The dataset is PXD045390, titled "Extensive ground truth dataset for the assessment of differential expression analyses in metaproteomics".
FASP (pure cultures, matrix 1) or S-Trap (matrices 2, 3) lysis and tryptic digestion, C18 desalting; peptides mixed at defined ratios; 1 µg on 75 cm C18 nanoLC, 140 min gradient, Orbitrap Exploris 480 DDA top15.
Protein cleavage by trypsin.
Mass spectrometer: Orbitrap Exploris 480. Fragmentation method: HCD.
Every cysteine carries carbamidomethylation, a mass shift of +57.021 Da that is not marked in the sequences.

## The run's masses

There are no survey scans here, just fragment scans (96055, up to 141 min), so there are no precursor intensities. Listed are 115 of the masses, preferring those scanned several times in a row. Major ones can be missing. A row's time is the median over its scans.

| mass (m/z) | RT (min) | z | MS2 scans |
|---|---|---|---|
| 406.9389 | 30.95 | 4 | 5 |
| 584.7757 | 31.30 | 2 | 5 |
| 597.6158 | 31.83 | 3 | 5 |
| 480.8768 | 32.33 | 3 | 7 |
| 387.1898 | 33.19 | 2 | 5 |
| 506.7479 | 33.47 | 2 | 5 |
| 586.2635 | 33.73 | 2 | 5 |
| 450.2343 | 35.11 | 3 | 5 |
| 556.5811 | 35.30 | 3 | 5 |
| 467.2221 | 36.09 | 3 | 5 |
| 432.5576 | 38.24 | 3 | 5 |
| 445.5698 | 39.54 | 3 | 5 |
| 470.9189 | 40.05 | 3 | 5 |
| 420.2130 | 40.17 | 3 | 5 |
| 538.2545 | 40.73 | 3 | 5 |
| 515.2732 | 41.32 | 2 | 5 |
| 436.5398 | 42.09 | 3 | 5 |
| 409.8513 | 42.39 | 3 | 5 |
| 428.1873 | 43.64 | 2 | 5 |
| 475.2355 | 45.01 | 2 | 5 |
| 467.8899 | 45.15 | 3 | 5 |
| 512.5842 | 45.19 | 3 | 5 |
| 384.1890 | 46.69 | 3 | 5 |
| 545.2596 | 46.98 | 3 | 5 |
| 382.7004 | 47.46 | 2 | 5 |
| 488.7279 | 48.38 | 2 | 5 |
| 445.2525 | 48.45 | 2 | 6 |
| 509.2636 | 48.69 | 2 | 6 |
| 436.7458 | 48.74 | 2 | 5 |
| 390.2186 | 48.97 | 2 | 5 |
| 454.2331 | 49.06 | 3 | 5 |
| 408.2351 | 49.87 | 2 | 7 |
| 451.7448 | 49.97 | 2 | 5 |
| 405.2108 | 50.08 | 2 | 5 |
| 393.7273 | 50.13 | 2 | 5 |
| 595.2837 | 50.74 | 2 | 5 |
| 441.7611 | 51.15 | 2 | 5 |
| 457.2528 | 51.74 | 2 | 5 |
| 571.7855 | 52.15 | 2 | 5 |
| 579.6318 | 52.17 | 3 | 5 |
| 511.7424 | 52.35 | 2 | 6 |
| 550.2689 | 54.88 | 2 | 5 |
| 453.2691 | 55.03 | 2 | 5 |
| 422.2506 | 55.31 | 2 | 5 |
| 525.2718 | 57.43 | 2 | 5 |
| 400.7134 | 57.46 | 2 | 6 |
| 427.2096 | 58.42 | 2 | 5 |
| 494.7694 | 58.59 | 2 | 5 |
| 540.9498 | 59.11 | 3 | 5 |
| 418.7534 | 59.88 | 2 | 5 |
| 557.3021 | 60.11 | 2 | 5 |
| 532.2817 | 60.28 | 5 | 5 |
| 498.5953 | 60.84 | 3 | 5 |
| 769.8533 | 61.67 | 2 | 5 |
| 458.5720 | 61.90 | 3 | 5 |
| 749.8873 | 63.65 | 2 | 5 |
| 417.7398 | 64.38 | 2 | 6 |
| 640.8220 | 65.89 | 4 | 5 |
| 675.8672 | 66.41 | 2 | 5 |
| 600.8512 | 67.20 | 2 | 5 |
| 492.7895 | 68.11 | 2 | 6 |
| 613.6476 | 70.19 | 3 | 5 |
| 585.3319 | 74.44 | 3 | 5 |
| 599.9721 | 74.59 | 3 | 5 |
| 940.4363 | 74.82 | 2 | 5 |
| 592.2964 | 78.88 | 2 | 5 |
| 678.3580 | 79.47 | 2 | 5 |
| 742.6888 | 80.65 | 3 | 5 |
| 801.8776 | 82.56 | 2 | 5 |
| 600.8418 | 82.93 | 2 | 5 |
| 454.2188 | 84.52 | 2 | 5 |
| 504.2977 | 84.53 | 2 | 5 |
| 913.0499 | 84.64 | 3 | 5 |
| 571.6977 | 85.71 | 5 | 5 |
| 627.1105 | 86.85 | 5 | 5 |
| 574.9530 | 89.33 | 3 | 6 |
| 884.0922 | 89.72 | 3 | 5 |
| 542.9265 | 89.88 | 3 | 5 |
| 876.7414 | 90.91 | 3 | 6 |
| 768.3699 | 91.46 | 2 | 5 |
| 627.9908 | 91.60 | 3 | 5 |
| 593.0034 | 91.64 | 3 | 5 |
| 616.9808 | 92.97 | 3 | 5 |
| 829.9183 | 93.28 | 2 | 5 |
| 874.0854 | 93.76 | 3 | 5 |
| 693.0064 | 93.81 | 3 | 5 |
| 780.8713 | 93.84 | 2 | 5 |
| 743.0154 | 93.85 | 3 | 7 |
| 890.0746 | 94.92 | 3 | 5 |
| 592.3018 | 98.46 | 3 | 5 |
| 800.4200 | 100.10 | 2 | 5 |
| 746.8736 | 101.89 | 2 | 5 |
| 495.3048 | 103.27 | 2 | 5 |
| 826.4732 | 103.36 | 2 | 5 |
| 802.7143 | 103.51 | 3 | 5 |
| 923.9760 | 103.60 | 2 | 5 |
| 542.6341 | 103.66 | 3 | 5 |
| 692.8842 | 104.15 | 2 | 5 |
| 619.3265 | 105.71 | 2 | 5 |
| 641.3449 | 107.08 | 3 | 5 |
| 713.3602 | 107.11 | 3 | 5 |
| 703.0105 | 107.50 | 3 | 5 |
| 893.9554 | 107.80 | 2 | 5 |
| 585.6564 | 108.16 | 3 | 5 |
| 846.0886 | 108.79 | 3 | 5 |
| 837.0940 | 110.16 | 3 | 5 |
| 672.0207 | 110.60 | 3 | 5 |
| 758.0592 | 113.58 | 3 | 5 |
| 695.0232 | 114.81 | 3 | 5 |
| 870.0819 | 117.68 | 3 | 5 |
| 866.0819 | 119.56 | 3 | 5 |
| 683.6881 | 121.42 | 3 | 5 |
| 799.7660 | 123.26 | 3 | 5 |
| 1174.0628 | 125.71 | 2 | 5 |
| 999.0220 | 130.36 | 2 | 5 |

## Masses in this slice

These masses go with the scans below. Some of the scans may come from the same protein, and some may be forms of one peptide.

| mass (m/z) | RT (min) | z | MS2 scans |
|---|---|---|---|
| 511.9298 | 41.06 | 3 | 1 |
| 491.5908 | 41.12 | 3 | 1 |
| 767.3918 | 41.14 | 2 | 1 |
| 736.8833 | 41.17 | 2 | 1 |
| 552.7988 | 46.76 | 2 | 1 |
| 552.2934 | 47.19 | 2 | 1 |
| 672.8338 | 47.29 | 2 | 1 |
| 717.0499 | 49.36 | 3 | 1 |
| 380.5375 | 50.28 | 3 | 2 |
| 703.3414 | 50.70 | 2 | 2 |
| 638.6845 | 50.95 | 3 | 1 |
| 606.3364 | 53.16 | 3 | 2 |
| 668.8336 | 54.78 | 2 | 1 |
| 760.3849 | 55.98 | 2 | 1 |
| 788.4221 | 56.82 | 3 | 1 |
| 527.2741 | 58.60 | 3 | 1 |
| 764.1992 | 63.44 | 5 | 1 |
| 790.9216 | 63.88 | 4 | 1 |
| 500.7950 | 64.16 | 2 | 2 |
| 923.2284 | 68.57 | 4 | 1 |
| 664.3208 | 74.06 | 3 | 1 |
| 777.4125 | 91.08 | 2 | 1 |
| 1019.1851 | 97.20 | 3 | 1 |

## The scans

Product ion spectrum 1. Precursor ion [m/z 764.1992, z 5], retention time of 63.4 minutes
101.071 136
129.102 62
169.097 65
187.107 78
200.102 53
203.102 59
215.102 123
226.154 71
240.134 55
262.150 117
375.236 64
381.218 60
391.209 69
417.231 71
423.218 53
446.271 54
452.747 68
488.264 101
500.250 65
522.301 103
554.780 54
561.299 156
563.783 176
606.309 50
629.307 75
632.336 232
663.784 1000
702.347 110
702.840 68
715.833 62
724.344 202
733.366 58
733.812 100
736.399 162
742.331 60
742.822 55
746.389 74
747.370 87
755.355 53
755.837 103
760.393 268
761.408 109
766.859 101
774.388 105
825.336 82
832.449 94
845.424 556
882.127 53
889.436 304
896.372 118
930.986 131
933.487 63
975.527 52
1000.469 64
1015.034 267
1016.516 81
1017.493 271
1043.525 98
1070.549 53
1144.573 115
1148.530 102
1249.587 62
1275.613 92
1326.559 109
Ranking:
1) VDPKPAQPAAAQQTASVQPAPYKAPAATQTVDDVEKK [0.90]
Fragment annotation: y6 = 733.366, y7 = 832.449, y8 = 933.487, y17++ = 930.986, y19++ = 1015.034, y31+++ = 1070.549, b2 = 215.102, b7 = 736.399, b8++ = 417.231, b9++ = 452.747, b10 = 975.527, b10++ = 488.264, y1-H2O = 129.102, y9-H2O = 1043.525, y10-H2O = 1144.573, b4-NH3 = 423.218, a2 = 187.107, internal PAA = 240.134, internal PKPAQ = 522.301, Imm-Q = 101.071
Likely interfering peptide: AYRPGTGAAPTTMQEQADALSR [z=3] - y2 = 262.150, y3 = 375.236, b3 = 391.209, y4 = 446.271, y5 = 561.299, y6 = 632.336, y7 = 760.393, b8 = 774.388, b9 = 845.424, y8 = 889.436, y9 = 1017.493, y10 = 1148.530, y11 = 1249.587, b13 = 1275.613

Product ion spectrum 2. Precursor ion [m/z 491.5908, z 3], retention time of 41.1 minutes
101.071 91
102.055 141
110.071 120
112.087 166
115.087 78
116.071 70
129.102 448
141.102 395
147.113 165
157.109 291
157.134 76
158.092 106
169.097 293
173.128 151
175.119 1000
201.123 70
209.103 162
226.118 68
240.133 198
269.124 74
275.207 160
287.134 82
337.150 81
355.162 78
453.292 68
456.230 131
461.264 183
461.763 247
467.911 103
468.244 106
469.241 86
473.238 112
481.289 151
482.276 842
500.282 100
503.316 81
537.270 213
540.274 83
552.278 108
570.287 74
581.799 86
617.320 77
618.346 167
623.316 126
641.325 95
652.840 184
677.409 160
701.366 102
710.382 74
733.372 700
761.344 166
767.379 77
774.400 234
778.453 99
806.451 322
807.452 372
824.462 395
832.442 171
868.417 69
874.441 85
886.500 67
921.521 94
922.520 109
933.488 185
Compared with scan 1, this peptide measures about 2344.21 Da lighter. Recurring here: that scan's y6, y7 and y8.
Ranking:
1) APAATQTVDDVEKK [0.99]
Fragment annotation: y1 = 147.113, y2 = 275.207, y4 = 503.316, y5 = 618.346, y6 = 733.372, y7 = 832.442, y8 = 933.488, y10++ = 581.799, y11++ = 617.320, y12++ = 652.840, y13++ = 701.366, y13+++ = 467.911, b2 = 169.097, b3 = 240.133, b6 = 540.274, b7 = 641.325, y1-H2O = 129.102, b7-H2O = 623.316, a2 = 141.102, internal PAATQ = 469.241, internal PAATQT = 570.287, Imm-Q = 101.071, Imm-E = 102.055, y13+++ 13C = 468.244

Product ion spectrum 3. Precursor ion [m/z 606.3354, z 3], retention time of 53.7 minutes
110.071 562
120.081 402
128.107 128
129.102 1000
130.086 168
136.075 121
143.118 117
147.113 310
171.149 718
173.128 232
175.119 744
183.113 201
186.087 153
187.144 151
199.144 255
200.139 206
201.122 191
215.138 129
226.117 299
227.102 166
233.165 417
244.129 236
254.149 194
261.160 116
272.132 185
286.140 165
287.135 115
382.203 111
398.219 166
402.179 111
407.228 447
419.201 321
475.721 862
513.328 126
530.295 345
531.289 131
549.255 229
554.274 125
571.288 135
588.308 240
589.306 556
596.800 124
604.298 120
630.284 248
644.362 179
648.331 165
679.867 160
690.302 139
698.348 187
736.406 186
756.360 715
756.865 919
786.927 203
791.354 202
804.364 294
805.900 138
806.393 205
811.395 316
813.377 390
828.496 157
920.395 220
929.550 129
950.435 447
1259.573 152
Ranking:
1) DKTLASGDVTGKLPAGTGK at M+1 [0.90]
Fragment annotation: y1 = 147.113, y6 = 530.295, y9 = 828.496, y10 = 929.550, y15++ = 679.867, y16++ = 736.406, y17++ = 786.927, b2 = 244.129, y1-H2O = 129.102, y1-NH3 = 130.086, b2-H2O = 226.117, b2-NH3 = 227.102

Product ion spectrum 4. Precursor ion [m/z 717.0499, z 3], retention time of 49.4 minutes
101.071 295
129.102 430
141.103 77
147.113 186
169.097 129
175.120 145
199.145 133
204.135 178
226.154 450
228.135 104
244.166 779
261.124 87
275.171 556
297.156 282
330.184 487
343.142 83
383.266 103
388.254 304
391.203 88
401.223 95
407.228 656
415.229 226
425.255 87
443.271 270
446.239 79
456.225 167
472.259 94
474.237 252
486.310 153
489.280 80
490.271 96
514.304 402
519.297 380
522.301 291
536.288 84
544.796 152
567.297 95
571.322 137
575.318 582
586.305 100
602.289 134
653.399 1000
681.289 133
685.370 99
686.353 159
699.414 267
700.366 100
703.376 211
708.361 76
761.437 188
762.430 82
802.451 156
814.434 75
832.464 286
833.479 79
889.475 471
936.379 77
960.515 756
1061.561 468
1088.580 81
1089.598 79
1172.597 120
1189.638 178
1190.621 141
Ranking:
1) PKPAQPAAAQQTASVQPAPYK [0.99]
Fragment annotation: y1 = 147.113, y3 = 407.228, y5 = 575.318, y6 = 703.376, y7 = 802.451, y8 = 889.475, y10 = 1061.561, y16++ = 814.434, b2 = 226.154, b5 = 522.301, b8 = 761.437, b9 = 832.464, b10 = 960.515, b11 = 1088.580, b11++ = 544.796, b12 = 1189.638, y1-H2O = 129.102, y6-NH3 = 686.353, b10-NH3++ = 472.259, b11-NH3++ = 536.288, b12-NH3 = 1172.597, b12-H2O++ = 586.305, internal PAQ = 297.156, Imm-Q = 101.071

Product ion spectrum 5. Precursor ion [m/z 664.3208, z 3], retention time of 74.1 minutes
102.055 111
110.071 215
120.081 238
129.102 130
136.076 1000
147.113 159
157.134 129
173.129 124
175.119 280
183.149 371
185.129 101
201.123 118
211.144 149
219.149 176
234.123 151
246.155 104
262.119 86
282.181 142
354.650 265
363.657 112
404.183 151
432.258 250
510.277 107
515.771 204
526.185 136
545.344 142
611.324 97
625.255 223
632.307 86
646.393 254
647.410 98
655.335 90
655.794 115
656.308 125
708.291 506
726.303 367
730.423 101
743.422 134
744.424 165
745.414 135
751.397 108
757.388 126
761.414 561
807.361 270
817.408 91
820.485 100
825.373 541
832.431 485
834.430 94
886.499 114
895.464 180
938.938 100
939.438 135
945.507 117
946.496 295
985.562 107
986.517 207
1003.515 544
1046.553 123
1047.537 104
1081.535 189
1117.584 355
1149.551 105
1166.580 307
Ranking:
1) HDDGTVTVYGNADTLSVAR [0.99]
Fragment annotation: y1 = 175.119, y2 = 246.155, y4 = 432.258, y5 = 545.344, y6 = 646.393, y7 = 761.414, y9 = 946.496, y10 = 1003.515, y11 = 1166.580, b5 = 526.185, b6 = 625.255, b7 = 726.303, b7++ = 363.657, b8 = 825.373, y11-NH3 = 1149.551, b7-H2O = 708.291, b7-H2O++ = 354.650, b8-H2O = 807.361, b8-H2O++ = 404.183, internal TV-CO = 173.129, internal TV = 201.123, Imm-H = 110.071, Imm-Y = 136.076

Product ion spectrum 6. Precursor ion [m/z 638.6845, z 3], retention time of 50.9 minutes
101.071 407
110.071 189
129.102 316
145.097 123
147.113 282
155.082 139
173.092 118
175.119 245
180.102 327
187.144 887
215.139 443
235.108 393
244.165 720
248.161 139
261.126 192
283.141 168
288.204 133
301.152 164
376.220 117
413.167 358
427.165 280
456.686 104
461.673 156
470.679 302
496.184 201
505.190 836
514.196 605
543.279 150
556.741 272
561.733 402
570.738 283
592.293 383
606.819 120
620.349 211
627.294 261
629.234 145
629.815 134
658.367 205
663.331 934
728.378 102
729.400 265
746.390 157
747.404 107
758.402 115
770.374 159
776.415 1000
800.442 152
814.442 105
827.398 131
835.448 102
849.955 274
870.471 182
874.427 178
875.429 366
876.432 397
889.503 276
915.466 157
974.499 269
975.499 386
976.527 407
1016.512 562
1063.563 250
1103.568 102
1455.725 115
Ranking:
1) TLASGDVTGKLPAGTGKDPK at M+1 [0.85]
Fragment annotation: y1 = 147.113, y2 = 244.165, y3++ = 180.102, y9 = 870.471, y17++ = 814.442, y18++ = 849.955, b2 = 215.139, b18++ = 835.448, y1-H2O = 129.102, a2 = 187.144

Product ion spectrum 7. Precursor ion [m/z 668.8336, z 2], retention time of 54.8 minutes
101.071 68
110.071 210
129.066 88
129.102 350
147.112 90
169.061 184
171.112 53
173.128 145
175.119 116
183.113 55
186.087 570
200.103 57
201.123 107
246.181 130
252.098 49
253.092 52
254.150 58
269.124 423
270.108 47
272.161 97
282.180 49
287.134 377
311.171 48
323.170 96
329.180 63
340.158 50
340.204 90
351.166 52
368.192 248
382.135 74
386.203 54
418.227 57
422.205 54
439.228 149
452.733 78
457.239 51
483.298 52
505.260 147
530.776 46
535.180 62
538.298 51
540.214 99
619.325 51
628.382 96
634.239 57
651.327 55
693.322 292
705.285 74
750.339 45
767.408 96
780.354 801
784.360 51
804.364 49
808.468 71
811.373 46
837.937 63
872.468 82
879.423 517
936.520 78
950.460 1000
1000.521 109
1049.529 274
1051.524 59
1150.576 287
Ranking:
1) GQTVAVSGMSGDVK at M+1 [0.99]
Fragment annotation: y1 = 147.112, y2 = 246.181, y4 = 418.227, y5 = 505.260, y7 = 693.322, y8 = 780.354, y9 = 879.423, y10 = 950.460, y11 = 1049.529, y12 = 1150.576, b2 = 186.087, b3 = 287.134, b4 = 386.203, b5 = 457.239, y1-H2O = 129.102, b2-NH3 = 169.061, b3-H2O = 269.124, b3-NH3 = 270.108, b4-H2O = 368.192, b5-H2O = 439.228, b6-H2O = 538.298, internal VA = 171.112, internal TV-CO = 173.128, internal TV-H2O = 183.113, internal TV = 201.123, internal TVA-H2O = 254.150, internal TVA = 272.161, internal QTV-H2O = 311.171, internal QTV = 329.180, Imm-Q = 101.071

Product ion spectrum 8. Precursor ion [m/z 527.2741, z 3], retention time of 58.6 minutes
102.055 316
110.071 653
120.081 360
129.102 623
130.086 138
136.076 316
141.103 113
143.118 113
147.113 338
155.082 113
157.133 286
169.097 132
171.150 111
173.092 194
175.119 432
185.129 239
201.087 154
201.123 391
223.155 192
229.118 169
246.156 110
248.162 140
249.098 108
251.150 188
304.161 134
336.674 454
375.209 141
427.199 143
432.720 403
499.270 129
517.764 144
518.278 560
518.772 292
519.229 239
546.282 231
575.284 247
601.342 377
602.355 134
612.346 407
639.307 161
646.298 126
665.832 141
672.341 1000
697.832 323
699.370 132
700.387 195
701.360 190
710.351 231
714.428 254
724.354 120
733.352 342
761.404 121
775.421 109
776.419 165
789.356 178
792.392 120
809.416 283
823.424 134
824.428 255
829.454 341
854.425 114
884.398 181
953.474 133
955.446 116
Ranking:
1) APEQNVAVVPGANSAR [0.90]
Fragment annotation: y1 = 175.119, y2 = 246.156, y6 = 575.284, y7 = 672.341, y7++ = 336.674, b2 = 169.097, b6 = 639.307, b7 = 710.351, b8 = 809.416, b8-NH3 = 792.392, a2 = 141.103, Imm-E = 102.055
Likely interfering peptide: DRQVLHDINVNVR [z=3] - y5 = 601.342, b5 = 612.346, y6 = 714.428, y7 = 829.454

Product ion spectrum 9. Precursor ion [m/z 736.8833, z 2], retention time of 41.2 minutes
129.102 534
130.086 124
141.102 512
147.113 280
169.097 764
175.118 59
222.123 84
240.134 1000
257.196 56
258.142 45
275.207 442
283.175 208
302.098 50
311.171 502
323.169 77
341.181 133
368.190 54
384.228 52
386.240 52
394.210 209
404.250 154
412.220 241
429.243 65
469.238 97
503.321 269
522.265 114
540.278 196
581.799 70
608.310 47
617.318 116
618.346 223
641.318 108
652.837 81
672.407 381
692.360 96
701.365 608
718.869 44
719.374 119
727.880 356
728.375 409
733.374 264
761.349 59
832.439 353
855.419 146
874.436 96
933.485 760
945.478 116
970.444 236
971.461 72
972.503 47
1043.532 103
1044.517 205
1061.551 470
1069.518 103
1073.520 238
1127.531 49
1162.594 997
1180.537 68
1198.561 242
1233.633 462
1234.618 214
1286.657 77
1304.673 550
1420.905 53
The same neutral mass as scan 2, at another charge and at about the same time. Recurring here: that scan's y5, y6, y7, y8, y10++, y11++, y12++ and y13++.
Ranking:
1) APAATQTVDDVEKK [0.99]
Fragment annotation: y1 = 147.113, y2 = 275.207, y3 = 404.250, y4 = 503.321, y5 = 618.346, y6 = 733.374, y7 = 832.439, y8 = 933.485, y9 = 1061.551, y10 = 1162.594, y10++ = 581.799, y11 = 1233.633, y11++ = 617.318, y12 = 1304.673, y12++ = 652.837, y13++ = 701.365, b2 = 169.097, b3 = 240.134, b4 = 311.171, b5 = 412.220, b6 = 540.278, b7 = 641.318, b9 = 855.419, b10 = 970.444, b11 = 1069.518, b12 = 1198.561, y1-H2O = 129.102, y1-NH3 = 130.086, y2-H2O = 257.196, y3-H2O = 386.240, y9-H2O = 1043.532, y9-NH3 = 1044.517, y11-H2O++ = 608.310, y12-H2O = 1286.657, y13-H2O++ = 692.360, b3-H2O = 222.123, b5-H2O = 394.210, b6-H2O = 522.265, b12-H2O = 1180.537, a2 = 141.102, a4 = 283.175, prec-H2O++ = 727.880, prec-NH3++ = 728.375, internal EK = 258.142, internal PAAT = 341.181, internal PAATQ = 469.238

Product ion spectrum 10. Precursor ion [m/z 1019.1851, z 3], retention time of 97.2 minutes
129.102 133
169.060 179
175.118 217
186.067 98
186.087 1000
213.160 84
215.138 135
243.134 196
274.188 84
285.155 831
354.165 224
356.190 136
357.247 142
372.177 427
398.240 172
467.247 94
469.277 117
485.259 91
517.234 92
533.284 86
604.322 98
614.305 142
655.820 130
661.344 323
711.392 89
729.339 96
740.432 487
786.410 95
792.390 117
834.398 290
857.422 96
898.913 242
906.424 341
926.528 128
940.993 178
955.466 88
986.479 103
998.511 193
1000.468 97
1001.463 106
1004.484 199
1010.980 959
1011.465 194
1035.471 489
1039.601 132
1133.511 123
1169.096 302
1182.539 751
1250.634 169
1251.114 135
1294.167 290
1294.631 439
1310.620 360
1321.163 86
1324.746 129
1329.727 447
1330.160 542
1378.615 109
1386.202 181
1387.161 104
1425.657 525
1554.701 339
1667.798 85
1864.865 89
Ranking:
1) GQVIASYGANVN(+0.98)GNRNDGIDISVPQGTPIK [0.85]
Fragment annotation: y3 = 357.247, y7 = 740.432, y9 = 926.528, y10 = 1039.601, y13 = 1324.746, y18++ = 940.993, y19++ = 998.511, y23++ = 1169.096, y24++ = 1250.634, y27++ = 1386.202, b2 = 186.087, b3 = 285.155, b4 = 398.240, b5 = 469.277, y1-H2O = 129.102, y14-H2O++ = 711.392, y26-NH3++ = 1321.163, b2-NH3 = 169.060, b20-NH3++ = 1000.468

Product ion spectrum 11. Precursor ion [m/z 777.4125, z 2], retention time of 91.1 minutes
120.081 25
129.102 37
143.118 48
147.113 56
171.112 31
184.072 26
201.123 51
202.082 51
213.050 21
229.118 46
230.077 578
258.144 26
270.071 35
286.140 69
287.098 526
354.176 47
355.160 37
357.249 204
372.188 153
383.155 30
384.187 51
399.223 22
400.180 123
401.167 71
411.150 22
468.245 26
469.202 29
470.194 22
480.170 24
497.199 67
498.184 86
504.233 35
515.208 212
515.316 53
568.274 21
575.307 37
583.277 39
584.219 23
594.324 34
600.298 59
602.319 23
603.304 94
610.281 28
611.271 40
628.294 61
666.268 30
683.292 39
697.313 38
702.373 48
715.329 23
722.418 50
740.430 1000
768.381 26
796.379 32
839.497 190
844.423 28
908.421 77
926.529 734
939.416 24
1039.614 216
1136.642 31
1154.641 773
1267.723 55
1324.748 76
Compared with scan 10, this peptide measures about 1501.72 Da lighter. Shared peaks include that scan's y3, y7, y9, y10 and y13.
Ranking:
1) NDGIDISVPQGTPIK [0.99]
Fragment annotation: y1 = 147.113, y3 = 357.249, y5 = 515.316, y7 = 740.430, y8 = 839.497, y9 = 926.529, y10 = 1039.614, y11 = 1154.641, y12 = 1267.723, y13 = 1324.748, b2 = 230.077, b3 = 287.098, b4 = 400.180, b5 = 515.208, b6 = 628.294, b7 = 715.329, y1-H2O = 129.102, y7-H2O = 722.418, b2-NH3 = 213.050, b3-NH3 = 270.071, b4-NH3 = 383.155, b5-H2O = 497.199, b5-NH3 = 498.184, b6-H2O = 610.281, b6-NH3 = 611.271, b7-H2O = 697.313, b8-H2O = 796.379, a2 = 202.082, a4 = 372.188, a6 = 600.298, internal GI-CO = 143.118, internal GI = 171.112, internal IS = 201.123, internal ID = 229.118, internal DGI = 286.140, internal PQGT = 384.187, internal GIDI = 399.223, internal DGID = 401.167, internal PQGTPI = 594.324

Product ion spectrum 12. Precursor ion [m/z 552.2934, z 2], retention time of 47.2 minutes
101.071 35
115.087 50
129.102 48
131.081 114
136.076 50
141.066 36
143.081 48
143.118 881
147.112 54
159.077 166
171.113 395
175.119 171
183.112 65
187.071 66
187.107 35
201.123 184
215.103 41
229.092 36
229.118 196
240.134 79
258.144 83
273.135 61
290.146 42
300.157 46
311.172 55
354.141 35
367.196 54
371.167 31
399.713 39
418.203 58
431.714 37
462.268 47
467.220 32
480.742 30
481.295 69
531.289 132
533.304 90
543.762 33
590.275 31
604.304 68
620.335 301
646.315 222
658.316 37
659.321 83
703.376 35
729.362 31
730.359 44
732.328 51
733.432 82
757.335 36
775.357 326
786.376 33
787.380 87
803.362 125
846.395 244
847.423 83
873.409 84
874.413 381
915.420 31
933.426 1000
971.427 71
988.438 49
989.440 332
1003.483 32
Ranking:
1) AANNLSASSLR [0.90]
Fragment annotation: y1 = 175.119, y4 = 462.268, y5 = 533.304, y6 = 620.335, b2 = 143.081, b4 = 371.167, b8 = 729.362, b4-NH3 = 354.141, b5-NH3 = 467.220, a2 = 115.087
Likely interfering peptide: AVSAEDLQDR [z=2] - b2 = 171.113, b3 = 258.144, y2 = 290.146, y3 = 418.203, y4 = 531.289, y5 = 646.315, y6 = 775.357, y7 = 846.395, y8 = 933.426

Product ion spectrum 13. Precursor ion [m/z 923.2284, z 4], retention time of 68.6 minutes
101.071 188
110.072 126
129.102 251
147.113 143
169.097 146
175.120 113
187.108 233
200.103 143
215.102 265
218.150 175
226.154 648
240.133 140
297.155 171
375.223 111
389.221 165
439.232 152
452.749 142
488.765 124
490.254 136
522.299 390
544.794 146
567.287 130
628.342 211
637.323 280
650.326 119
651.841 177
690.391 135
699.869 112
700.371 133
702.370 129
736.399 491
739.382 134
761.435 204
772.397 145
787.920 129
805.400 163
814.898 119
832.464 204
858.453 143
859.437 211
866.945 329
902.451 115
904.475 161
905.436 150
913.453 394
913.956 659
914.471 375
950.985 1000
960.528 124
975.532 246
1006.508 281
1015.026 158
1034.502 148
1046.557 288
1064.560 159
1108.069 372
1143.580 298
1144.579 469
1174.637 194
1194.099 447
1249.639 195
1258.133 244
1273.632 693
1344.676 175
Ranking:
1) VDPKPAQPAAAQQTASVQPAPYKAPAATQTVDDVEK at M+1 [0.99]
Fragment annotation: y1 = 147.113, y3 = 375.223, y4 = 490.254, y7 = 805.400, y9 = 1034.502, y12 = 1273.632, y12++ = 637.323, y13 = 1344.676, y16++ = 866.945, y17++ = 902.451, y18++ = 950.985, y19++ = 1015.026, y20++ = 1064.560, y21++ = 1108.069, y22++ = 1143.580, y23++ = 1194.099, y24++ = 1258.133, b2 = 215.102, b7 = 736.399, b9 = 904.475, b9++ = 452.749, b10 = 975.532, b11 = 1046.557, b12 = 1174.637, b13++ = 651.841, b14++ = 702.370, y1-H2O = 129.102, y19-NH3++ = 1006.508, y24-NH3++ = 1249.639, b16-H2O++ = 772.397, a2 = 187.108, internal PA = 169.097, internal AQ = 200.103, internal PK = 226.154, internal PAA = 240.133, internal PAQ = 297.155, internal PYK = 389.221, internal PAAAQ = 439.232, internal PAAAQQ = 567.287, internal PAPYKA = 628.342, Imm-Q = 101.071

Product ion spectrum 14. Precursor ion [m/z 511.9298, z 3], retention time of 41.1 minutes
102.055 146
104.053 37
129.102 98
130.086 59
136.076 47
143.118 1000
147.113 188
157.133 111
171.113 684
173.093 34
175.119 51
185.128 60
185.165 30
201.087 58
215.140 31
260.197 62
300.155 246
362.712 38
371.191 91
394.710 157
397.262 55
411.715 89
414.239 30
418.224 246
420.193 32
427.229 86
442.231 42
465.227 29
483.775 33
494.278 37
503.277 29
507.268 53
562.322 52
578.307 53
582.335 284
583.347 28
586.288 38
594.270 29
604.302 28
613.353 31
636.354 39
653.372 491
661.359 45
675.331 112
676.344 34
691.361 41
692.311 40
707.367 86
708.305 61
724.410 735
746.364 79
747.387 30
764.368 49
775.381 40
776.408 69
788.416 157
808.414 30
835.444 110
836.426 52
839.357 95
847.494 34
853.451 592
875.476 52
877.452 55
Ranking:
1) KSDVSSAAPESTGIGK [0.90]
Fragment annotation: y1 = 147.113, y6 = 562.322, y7 = 691.361, y8 = 788.416, y8++ = 394.710, b6 = 604.302, b7 = 675.331, b8 = 746.364, y1-H2O = 129.102, y1-NH3 = 130.086, b6-H2O = 586.288, Imm-E = 102.055
Likely interfering peptide: GLEAAANHIK [z=2] - b2 = 171.113, y2 = 260.197, b3 = 300.155, b4 = 371.191, b5 = 442.231, y5 = 582.335, y6 = 653.372, y7 = 724.410, b8 = 764.368, y8 = 853.451, b9 = 877.452

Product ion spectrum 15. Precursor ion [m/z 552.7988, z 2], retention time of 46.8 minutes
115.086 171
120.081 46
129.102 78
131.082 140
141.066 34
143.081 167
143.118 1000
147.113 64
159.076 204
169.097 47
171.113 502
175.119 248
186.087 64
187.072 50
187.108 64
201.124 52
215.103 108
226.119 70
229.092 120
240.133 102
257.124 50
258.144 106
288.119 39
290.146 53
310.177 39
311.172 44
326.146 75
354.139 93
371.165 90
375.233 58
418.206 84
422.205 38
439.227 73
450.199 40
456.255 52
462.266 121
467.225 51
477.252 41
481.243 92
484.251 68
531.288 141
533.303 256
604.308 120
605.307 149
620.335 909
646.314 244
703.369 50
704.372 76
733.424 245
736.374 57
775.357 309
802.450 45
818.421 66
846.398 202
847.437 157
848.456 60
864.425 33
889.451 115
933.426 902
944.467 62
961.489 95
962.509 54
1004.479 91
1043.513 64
Ranking:
1) AANNLSASSLR at M+1 [0.99]
Fragment annotation: y1 = 175.119, y3 = 375.233, y4 = 462.266, y5 = 533.303, y6 = 620.335, y7 = 733.424, b2 = 143.081, b3 = 257.124, b4 = 371.165, b5 = 484.251, b4-NH3 = 354.139, b5-NH3 = 467.225, a2 = 115.086, a5 = 456.255

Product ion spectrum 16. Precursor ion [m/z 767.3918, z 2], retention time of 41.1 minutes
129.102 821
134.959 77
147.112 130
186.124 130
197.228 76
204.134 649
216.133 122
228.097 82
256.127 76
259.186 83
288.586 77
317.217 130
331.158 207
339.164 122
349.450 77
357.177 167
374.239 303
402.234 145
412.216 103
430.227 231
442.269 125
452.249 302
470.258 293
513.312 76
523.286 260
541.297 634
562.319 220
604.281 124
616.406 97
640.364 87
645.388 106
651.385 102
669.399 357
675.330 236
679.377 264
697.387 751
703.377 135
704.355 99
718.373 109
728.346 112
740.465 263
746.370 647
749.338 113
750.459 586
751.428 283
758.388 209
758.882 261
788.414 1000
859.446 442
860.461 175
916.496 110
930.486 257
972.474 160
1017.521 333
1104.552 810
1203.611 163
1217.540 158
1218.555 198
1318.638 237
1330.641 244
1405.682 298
The same neutral mass as scan 14, at another charge and at about the same time. Recurring here: that scan's b7, b8, y1, y6 and y8.
Ranking:
1) KSDVSSAAPESTGIGK [0.99]
Fragment annotation: y1 = 147.112, y2 = 204.134, y3 = 317.217, y4 = 374.239, y6 = 562.319, y8 = 788.414, y9 = 859.446, y10 = 930.486, y11 = 1017.521, y12 = 1104.552, y13 = 1203.611, y14 = 1318.638, y15 = 1405.682, b2 = 216.133, b3 = 331.158, b4 = 430.227, b7 = 675.330, b8 = 746.370, b10 = 972.474, b14 = 1330.641, y1-H2O = 129.102, y2-H2O = 186.124, b4-H2O = 412.216, b8-H2O = 728.346, a4 = 402.234, a8 = 718.373, prec-H2O++ = 758.388, prec-NH3++ = 758.882

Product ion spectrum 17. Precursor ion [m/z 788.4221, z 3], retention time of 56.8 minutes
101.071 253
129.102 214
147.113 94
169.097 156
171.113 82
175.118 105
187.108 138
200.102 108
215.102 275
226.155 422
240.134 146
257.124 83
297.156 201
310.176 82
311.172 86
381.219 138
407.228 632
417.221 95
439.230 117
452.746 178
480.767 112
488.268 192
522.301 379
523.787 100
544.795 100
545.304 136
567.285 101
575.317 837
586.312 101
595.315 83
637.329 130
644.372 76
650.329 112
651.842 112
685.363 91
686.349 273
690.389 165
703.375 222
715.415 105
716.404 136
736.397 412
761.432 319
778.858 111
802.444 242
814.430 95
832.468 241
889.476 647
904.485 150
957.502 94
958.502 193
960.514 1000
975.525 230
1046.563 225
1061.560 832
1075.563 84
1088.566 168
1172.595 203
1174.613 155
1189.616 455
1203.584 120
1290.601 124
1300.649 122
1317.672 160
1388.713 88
Compared with scan 4, this peptide measures about 214.12 Da heavier. Recurring here: scan 4's y1, y3, y5, y6, y7, y8, y10 and y16++. Shifted by that mass, divided by the ion's charge: scan 4's b9 to 1046.563 (b11 here), b10 to 1174.613 (b12 here), b11++ to 651.842 (b13++ here).
Ranking:
1) VDPKPAQPAAAQQTASVQPAPYK [0.90]
Fragment annotation: y1 = 147.113, y2 = 310.176, y3 = 407.228, y5 = 575.317, y6 = 703.375, y7 = 802.444, y8 = 889.476, y9 = 960.514, y10 = 1061.560, y11 = 1189.616, y11++ = 595.315, y12 = 1317.672, y13 = 1388.713, y16++ = 814.430, b2 = 215.102, b7 = 736.397, b9 = 904.485, b9++ = 452.746, b10 = 975.525, b10++ = 488.268, b11 = 1046.563, b11++ = 523.787, b12 = 1174.613, b13++ = 651.842, y1-H2O = 129.102, y6-NH3 = 686.349, y11-NH3 = 1172.595, y11-H2O++ = 586.312, y12-NH3 = 1300.649, b10-NH3 = 958.502, a2 = 187.108, internal PA = 169.097, internal AQ = 200.102, internal PK = 226.155, internal PAA = 240.134, internal QQ = 257.124, internal PAQ = 297.156, internal PAAA = 311.172, internal PAAAQ = 439.230, internal PKPAQ = 522.301, internal PAAAQQ = 567.285, Imm-Q = 101.071

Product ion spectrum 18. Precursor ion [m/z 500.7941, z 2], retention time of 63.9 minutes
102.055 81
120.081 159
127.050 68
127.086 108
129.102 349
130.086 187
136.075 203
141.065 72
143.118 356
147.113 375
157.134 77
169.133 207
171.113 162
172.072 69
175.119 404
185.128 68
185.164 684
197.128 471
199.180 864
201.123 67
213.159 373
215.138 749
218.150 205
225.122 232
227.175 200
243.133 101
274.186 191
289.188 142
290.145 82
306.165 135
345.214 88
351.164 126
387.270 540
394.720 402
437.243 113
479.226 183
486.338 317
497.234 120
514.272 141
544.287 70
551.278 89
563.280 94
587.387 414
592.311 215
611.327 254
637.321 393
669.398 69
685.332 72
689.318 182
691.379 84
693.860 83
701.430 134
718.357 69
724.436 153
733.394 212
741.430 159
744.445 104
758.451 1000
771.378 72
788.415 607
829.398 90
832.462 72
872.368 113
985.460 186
Ranking:
1) ELGNTVLVR [0.99]
Fragment annotation: y1 = 175.119, y2 = 274.186, y3 = 387.270, y4 = 486.338, y5 = 587.387, y6 = 701.430, y7 = 758.451, b2 = 243.133, y7-NH3 = 741.430, b2-H2O = 225.122, b5-H2O = 497.234, a1 = 102.055, a2 = 215.138
Likely interfering peptide: GLVGIAM(+15.99)PTK [z=2] - y1 = 147.113, b2 = 171.113, y3 = 345.214, y5 = 563.280, y7 = 733.394, y8 = 832.462

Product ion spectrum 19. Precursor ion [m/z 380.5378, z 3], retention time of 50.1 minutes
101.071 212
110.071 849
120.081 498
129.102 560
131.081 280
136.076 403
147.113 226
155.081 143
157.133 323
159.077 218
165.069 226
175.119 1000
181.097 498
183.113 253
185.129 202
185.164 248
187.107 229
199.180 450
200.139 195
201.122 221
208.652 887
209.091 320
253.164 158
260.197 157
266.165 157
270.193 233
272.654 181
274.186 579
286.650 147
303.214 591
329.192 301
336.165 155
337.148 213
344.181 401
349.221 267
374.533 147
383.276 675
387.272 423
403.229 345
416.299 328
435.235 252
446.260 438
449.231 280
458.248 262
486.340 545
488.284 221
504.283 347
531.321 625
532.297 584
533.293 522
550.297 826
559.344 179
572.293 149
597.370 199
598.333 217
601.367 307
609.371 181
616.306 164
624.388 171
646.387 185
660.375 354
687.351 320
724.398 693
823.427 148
Ranking:
1) QPQVHFEVR [0.99]
Fragment annotation: y1 = 175.119, y2 = 274.186, y3 = 403.229, y4 = 550.297, y5 = 687.351, y5++ = 344.181, y7-NH3++ = 449.231, b2-NH3 = 209.091, b3-H2O = 336.165, b3-NH3 = 337.148, b4-H2O = 435.235, b5-H2O = 572.293, b5-H2O++ = 286.650, a1 = 101.071, prec-H2O+++ = 374.533, Imm-H = 110.071, Imm-F = 120.081
Likely interfering peptide: LRIPEDLKR [z=3] - b2 = 270.193, y2 = 303.214, b3 = 383.276, y3 = 416.299, y4 = 531.321, b5 = 609.371, b6 = 724.398

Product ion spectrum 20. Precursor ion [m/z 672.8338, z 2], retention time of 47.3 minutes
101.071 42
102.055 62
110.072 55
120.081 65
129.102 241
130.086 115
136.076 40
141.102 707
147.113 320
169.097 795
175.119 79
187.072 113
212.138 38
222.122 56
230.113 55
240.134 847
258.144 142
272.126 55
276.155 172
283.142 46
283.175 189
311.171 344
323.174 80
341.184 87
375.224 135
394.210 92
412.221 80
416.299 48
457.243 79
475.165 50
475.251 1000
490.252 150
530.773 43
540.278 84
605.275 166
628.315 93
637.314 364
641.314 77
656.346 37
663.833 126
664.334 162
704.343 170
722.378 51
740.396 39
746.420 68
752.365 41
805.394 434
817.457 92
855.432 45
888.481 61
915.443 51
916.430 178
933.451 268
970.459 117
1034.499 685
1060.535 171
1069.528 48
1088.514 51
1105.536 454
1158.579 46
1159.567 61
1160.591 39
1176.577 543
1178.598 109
Against scan 2, this peptide measures about 128.10 Da lighter. The peaks in common include scan 2's b2, b3, b6, b7 and y1. Shifted by that mass: scan 2's y4 to 375.224 (y3 here), y5 to 490.252 (y4 here), y6 to 605.275 (y5 here), y7 to 704.343 (y6 here), y8 to 805.394 (y7 here).
Ranking:
1) APAATQTVDDVEK [0.99]
Fragment annotation: y1 = 147.113, y2 = 276.155, y3 = 375.224, y4 = 490.252, y5 = 605.275, y6 = 704.343, y7 = 805.394, y8 = 933.451, y9 = 1034.499, y10 = 1105.536, y11 = 1176.577, y12++ = 637.314, b2 = 169.097, b3 = 240.134, b4 = 311.171, b5 = 412.221, b6 = 540.278, b7 = 641.314, b8 = 740.396, b9 = 855.432, b10 = 970.459, b11 = 1069.528, y1-H2O = 129.102, y1-NH3 = 130.086, y2-H2O = 258.144, y8-H2O = 915.443, y8-NH3 = 916.430, y10-NH3 = 1088.514, y11-H2O = 1158.579, y12-H2O++ = 628.315, b3-H2O = 222.122, b5-H2O = 394.210, b8-H2O = 722.378, a2 = 141.102, a3 = 212.138, a4 = 283.175, prec-H2O++ = 663.833, internal TQ = 230.113, internal PAAT = 341.184, Imm-Q = 101.071, Imm-E = 102.055, prec-H2O++ 13C = 664.334
Likely interfering peptide: DAVGDAAASGDLRK [z=2] - b2 = 187.072, y3 = 416.299, y7 = 746.420, y8 = 817.457, y11 = 1060.535

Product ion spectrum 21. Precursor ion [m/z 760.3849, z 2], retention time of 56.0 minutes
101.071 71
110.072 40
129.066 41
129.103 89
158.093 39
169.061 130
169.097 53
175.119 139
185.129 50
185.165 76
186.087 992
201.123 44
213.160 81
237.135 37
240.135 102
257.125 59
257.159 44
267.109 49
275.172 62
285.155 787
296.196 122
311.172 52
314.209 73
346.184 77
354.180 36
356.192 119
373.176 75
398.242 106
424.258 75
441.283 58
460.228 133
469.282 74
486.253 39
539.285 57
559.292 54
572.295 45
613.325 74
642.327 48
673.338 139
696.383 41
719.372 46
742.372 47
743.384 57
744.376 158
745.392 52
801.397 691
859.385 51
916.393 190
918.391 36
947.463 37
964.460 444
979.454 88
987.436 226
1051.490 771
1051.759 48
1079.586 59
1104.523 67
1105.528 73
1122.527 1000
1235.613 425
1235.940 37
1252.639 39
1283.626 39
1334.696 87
Compared with scan 10, the neutral mass is about 1535.78 Da lighter. Recurring here: scan 10's b2, b3, b4 and b5.
Ranking:
1) GQVIASYGANVNGNR [0.99]
Fragment annotation: y1 = 175.119, y3 = 346.184, y4 = 460.228, y5 = 559.292, y6 = 673.338, y7 = 744.376, y8 = 801.397, y9 = 964.460, y10 = 1051.490, y11 = 1122.527, y12 = 1235.613, b2 = 186.087, b3 = 285.155, b4 = 398.242, b5 = 469.282, b7 = 719.372, y11-H2O = 1104.523, b2-NH3 = 169.061, b6-NH3 = 539.285, a2 = 158.093, a3 = 257.159, a5 = 441.283, internal GA = 129.066, internal IA = 185.129, internal VI-CO = 185.165, internal VI = 213.160, Imm-Q = 101.071, y11-H2O 13C = 1105.528

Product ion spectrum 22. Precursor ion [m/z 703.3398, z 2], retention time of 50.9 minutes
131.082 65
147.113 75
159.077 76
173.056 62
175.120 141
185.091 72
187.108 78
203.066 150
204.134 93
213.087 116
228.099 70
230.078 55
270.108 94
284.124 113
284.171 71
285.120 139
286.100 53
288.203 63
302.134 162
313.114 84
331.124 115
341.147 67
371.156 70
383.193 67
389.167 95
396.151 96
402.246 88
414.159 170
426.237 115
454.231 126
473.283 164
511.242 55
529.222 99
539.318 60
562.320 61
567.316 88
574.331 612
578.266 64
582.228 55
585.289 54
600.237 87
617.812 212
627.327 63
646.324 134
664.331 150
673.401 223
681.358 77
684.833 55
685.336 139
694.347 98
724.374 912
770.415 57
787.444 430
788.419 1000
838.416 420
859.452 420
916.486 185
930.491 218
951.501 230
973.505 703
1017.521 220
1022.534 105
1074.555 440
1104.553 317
Compared with scan 14, this peptide measures about 128.10 Da lighter. Shared peaks include scan 14's y1, y6 and y8.
Ranking:
1) SDVSSAAPESTGIGK [0.99]
Fragment annotation: y1 = 147.113, y2 = 204.134, y6 = 562.320, y8 = 788.419, y9 = 859.452, y10 = 930.491, y11 = 1017.521, y12 = 1104.553, b2 = 203.066, b3 = 302.134, b4 = 389.167, y2-NH3 = 187.108, b3-H2O = 284.124, b4-H2O = 371.156, b6-H2O = 529.222, internal PESTGI = 585.289
Likely interfering peptide: GDGTTGENVTANIR [z=2] - b2 = 173.056, y1 = 175.120, b3 = 230.078, y2 = 288.203, b4 = 331.124, y3 = 402.246, y4 = 473.283, y5 = 574.331, y6 = 673.401, y7 = 787.444, y8 = 916.486, y9 = 973.505, y10 = 1074.555

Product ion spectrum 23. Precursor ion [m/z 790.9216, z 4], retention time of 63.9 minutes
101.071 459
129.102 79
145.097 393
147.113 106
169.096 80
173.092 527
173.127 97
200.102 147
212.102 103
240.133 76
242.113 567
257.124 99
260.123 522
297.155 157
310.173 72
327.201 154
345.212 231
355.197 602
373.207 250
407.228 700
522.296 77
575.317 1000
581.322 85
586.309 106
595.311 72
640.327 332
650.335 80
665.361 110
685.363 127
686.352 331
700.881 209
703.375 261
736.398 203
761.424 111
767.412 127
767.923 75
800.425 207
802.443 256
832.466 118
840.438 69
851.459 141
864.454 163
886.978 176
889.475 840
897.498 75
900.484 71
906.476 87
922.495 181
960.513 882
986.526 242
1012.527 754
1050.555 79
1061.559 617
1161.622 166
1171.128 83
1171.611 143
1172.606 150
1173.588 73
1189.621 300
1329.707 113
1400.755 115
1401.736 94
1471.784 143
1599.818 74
Compared with scan 17, the neutral mass is about 797.41 Da heavier. The peaks in common include that scan's y5, y6, y7, y8, y9, y10, y11 and y11++. Moved by the same mass, divided by the ion's charge: scan 17's b2 to 1012.527 (b10 here), b9++ to 851.459 (b17++ here), b10++ to 886.978 (b18++ here), b11++ to 922.495 (b19++ here), b13++ to 1050.555 (b21++ here).
Ranking:
1) TASIPAEKVDPKPAQPAAAQQTASVQPAPYK [0.99]
Fragment annotation: y1 = 147.113, y2 = 310.173, y3 = 407.228, y5 = 575.317, y6 = 703.375, y7 = 802.443, y8 = 889.475, y9 = 960.513, y10 = 1061.559, y11 = 1189.621, y11++ = 595.311, b2 = 173.092, b3 = 260.123, b4 = 373.207, b9 = 897.498, b10 = 1012.527, b15++ = 767.412, b17++ = 851.459, b18++ = 886.978, b19++ = 922.495, b20++ = 986.526, b21++ = 1050.555, y1-H2O = 129.102, y6-NH3 = 686.352, y11-H2O = 1171.611, y11-H2O++ = 586.309, y12-H2O++ = 650.335, b3-H2O = 242.113, b4-H2O = 355.197, a2 = 145.097, a4 = 345.212, internal PA = 169.096, internal AQ = 200.102, internal PAA = 240.133, internal QQ = 257.124, internal PAQ = 297.155, internal PAEKVD = 640.327, Imm-Q = 101.071, y11-H2O 13C = 1172.606

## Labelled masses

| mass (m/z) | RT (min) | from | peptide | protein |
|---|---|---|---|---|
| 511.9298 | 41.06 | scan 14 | KSDVSSAAPESTGIGK | Peptidase (Q1MHL9) |
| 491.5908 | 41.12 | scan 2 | APAATQTVDDVEKK | Peptidase (Q1MHL9) |
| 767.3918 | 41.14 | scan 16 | KSDVSSAAPESTGIGK | Peptidase (Q1MHL9) |
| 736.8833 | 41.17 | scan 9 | APAATQTVDDVEKK | Peptidase (Q1MHL9) |
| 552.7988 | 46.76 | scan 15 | AANNLSASSLR at M+1 | Peptidase (Q1MHL9) |
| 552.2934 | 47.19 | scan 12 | AANNLSASSLR | Peptidase (Q1MHL9) |
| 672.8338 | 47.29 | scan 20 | APAATQTVDDVEK | Peptidase (Q1MHL9) |
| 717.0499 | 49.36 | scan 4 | PKPAQPAAAQQTASVQPAPYK | Peptidase (Q1MHL9) |
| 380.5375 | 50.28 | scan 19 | QPQVHFEVR | Peptidase (Q1MHL9) |
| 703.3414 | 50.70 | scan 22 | SDVSSAAPESTGIGK | Peptidase (Q1MHL9) |
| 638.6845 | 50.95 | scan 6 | TLASGDVTGKLPAGTGKDPK at M+1 | Peptidase (Q1MHL9) |
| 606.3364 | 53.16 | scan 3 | DKTLASGDVTGKLPAGTGK at M+1 | Peptidase (Q1MHL9) |
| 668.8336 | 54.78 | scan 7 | GQTVAVSGMSGDVK at M+1 | Peptidase (Q1MHL9) |
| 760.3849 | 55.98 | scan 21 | GQVIASYGANVNGNR | Peptidase (Q1MHL9) |
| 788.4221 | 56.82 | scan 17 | VDPKPAQPAAAQQTASVQPAPYK | Peptidase (Q1MHL9) |
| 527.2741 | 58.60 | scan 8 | APEQNVAVVPGANSAR | Peptidase (Q1MHL9) |
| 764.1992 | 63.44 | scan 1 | VDPKPAQPAAAQQTASVQPAPYKAPAATQTVDDVEKK | Peptidase (Q1MHL9) |
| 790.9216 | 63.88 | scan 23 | TASIPAEKVDPKPAQPAAAQQTASVQPAPYK | Peptidase (Q1MHL9) |
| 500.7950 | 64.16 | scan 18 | ELGNTVLVR | Peptidase (Q1MHL9) |
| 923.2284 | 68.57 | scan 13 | VDPKPAQPAAAQQTASVQPAPYKAPAATQTVDDVEK at M+1 | Peptidase (Q1MHL9) |
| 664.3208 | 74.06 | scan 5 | HDDGTVTVYGNADTLSVAR | Peptidase (Q1MHL9) |
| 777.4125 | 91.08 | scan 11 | NDGIDISVPQGTPIK | Peptidase (Q1MHL9) |
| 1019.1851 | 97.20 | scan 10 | GQVIASYGANVN(+0.98)GNRNDGIDISVPQGTPIK | Peptidase (Q1MHL9) |

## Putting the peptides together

- Scans 1, 2, 3, 4, 5, 6, 7, 8, 9, 10, 11, 12, 13, 14, 15, 16, 17, 18, 19, 20, 21, 22 and 23: 20 peptides of Peptidase (RL2052, Q1MHL9, Rhizobium johnstonii). These scans cover residues 268-305, 335-345, 362-421, 428-457, 473-500 and 507-529 of its 542 residues.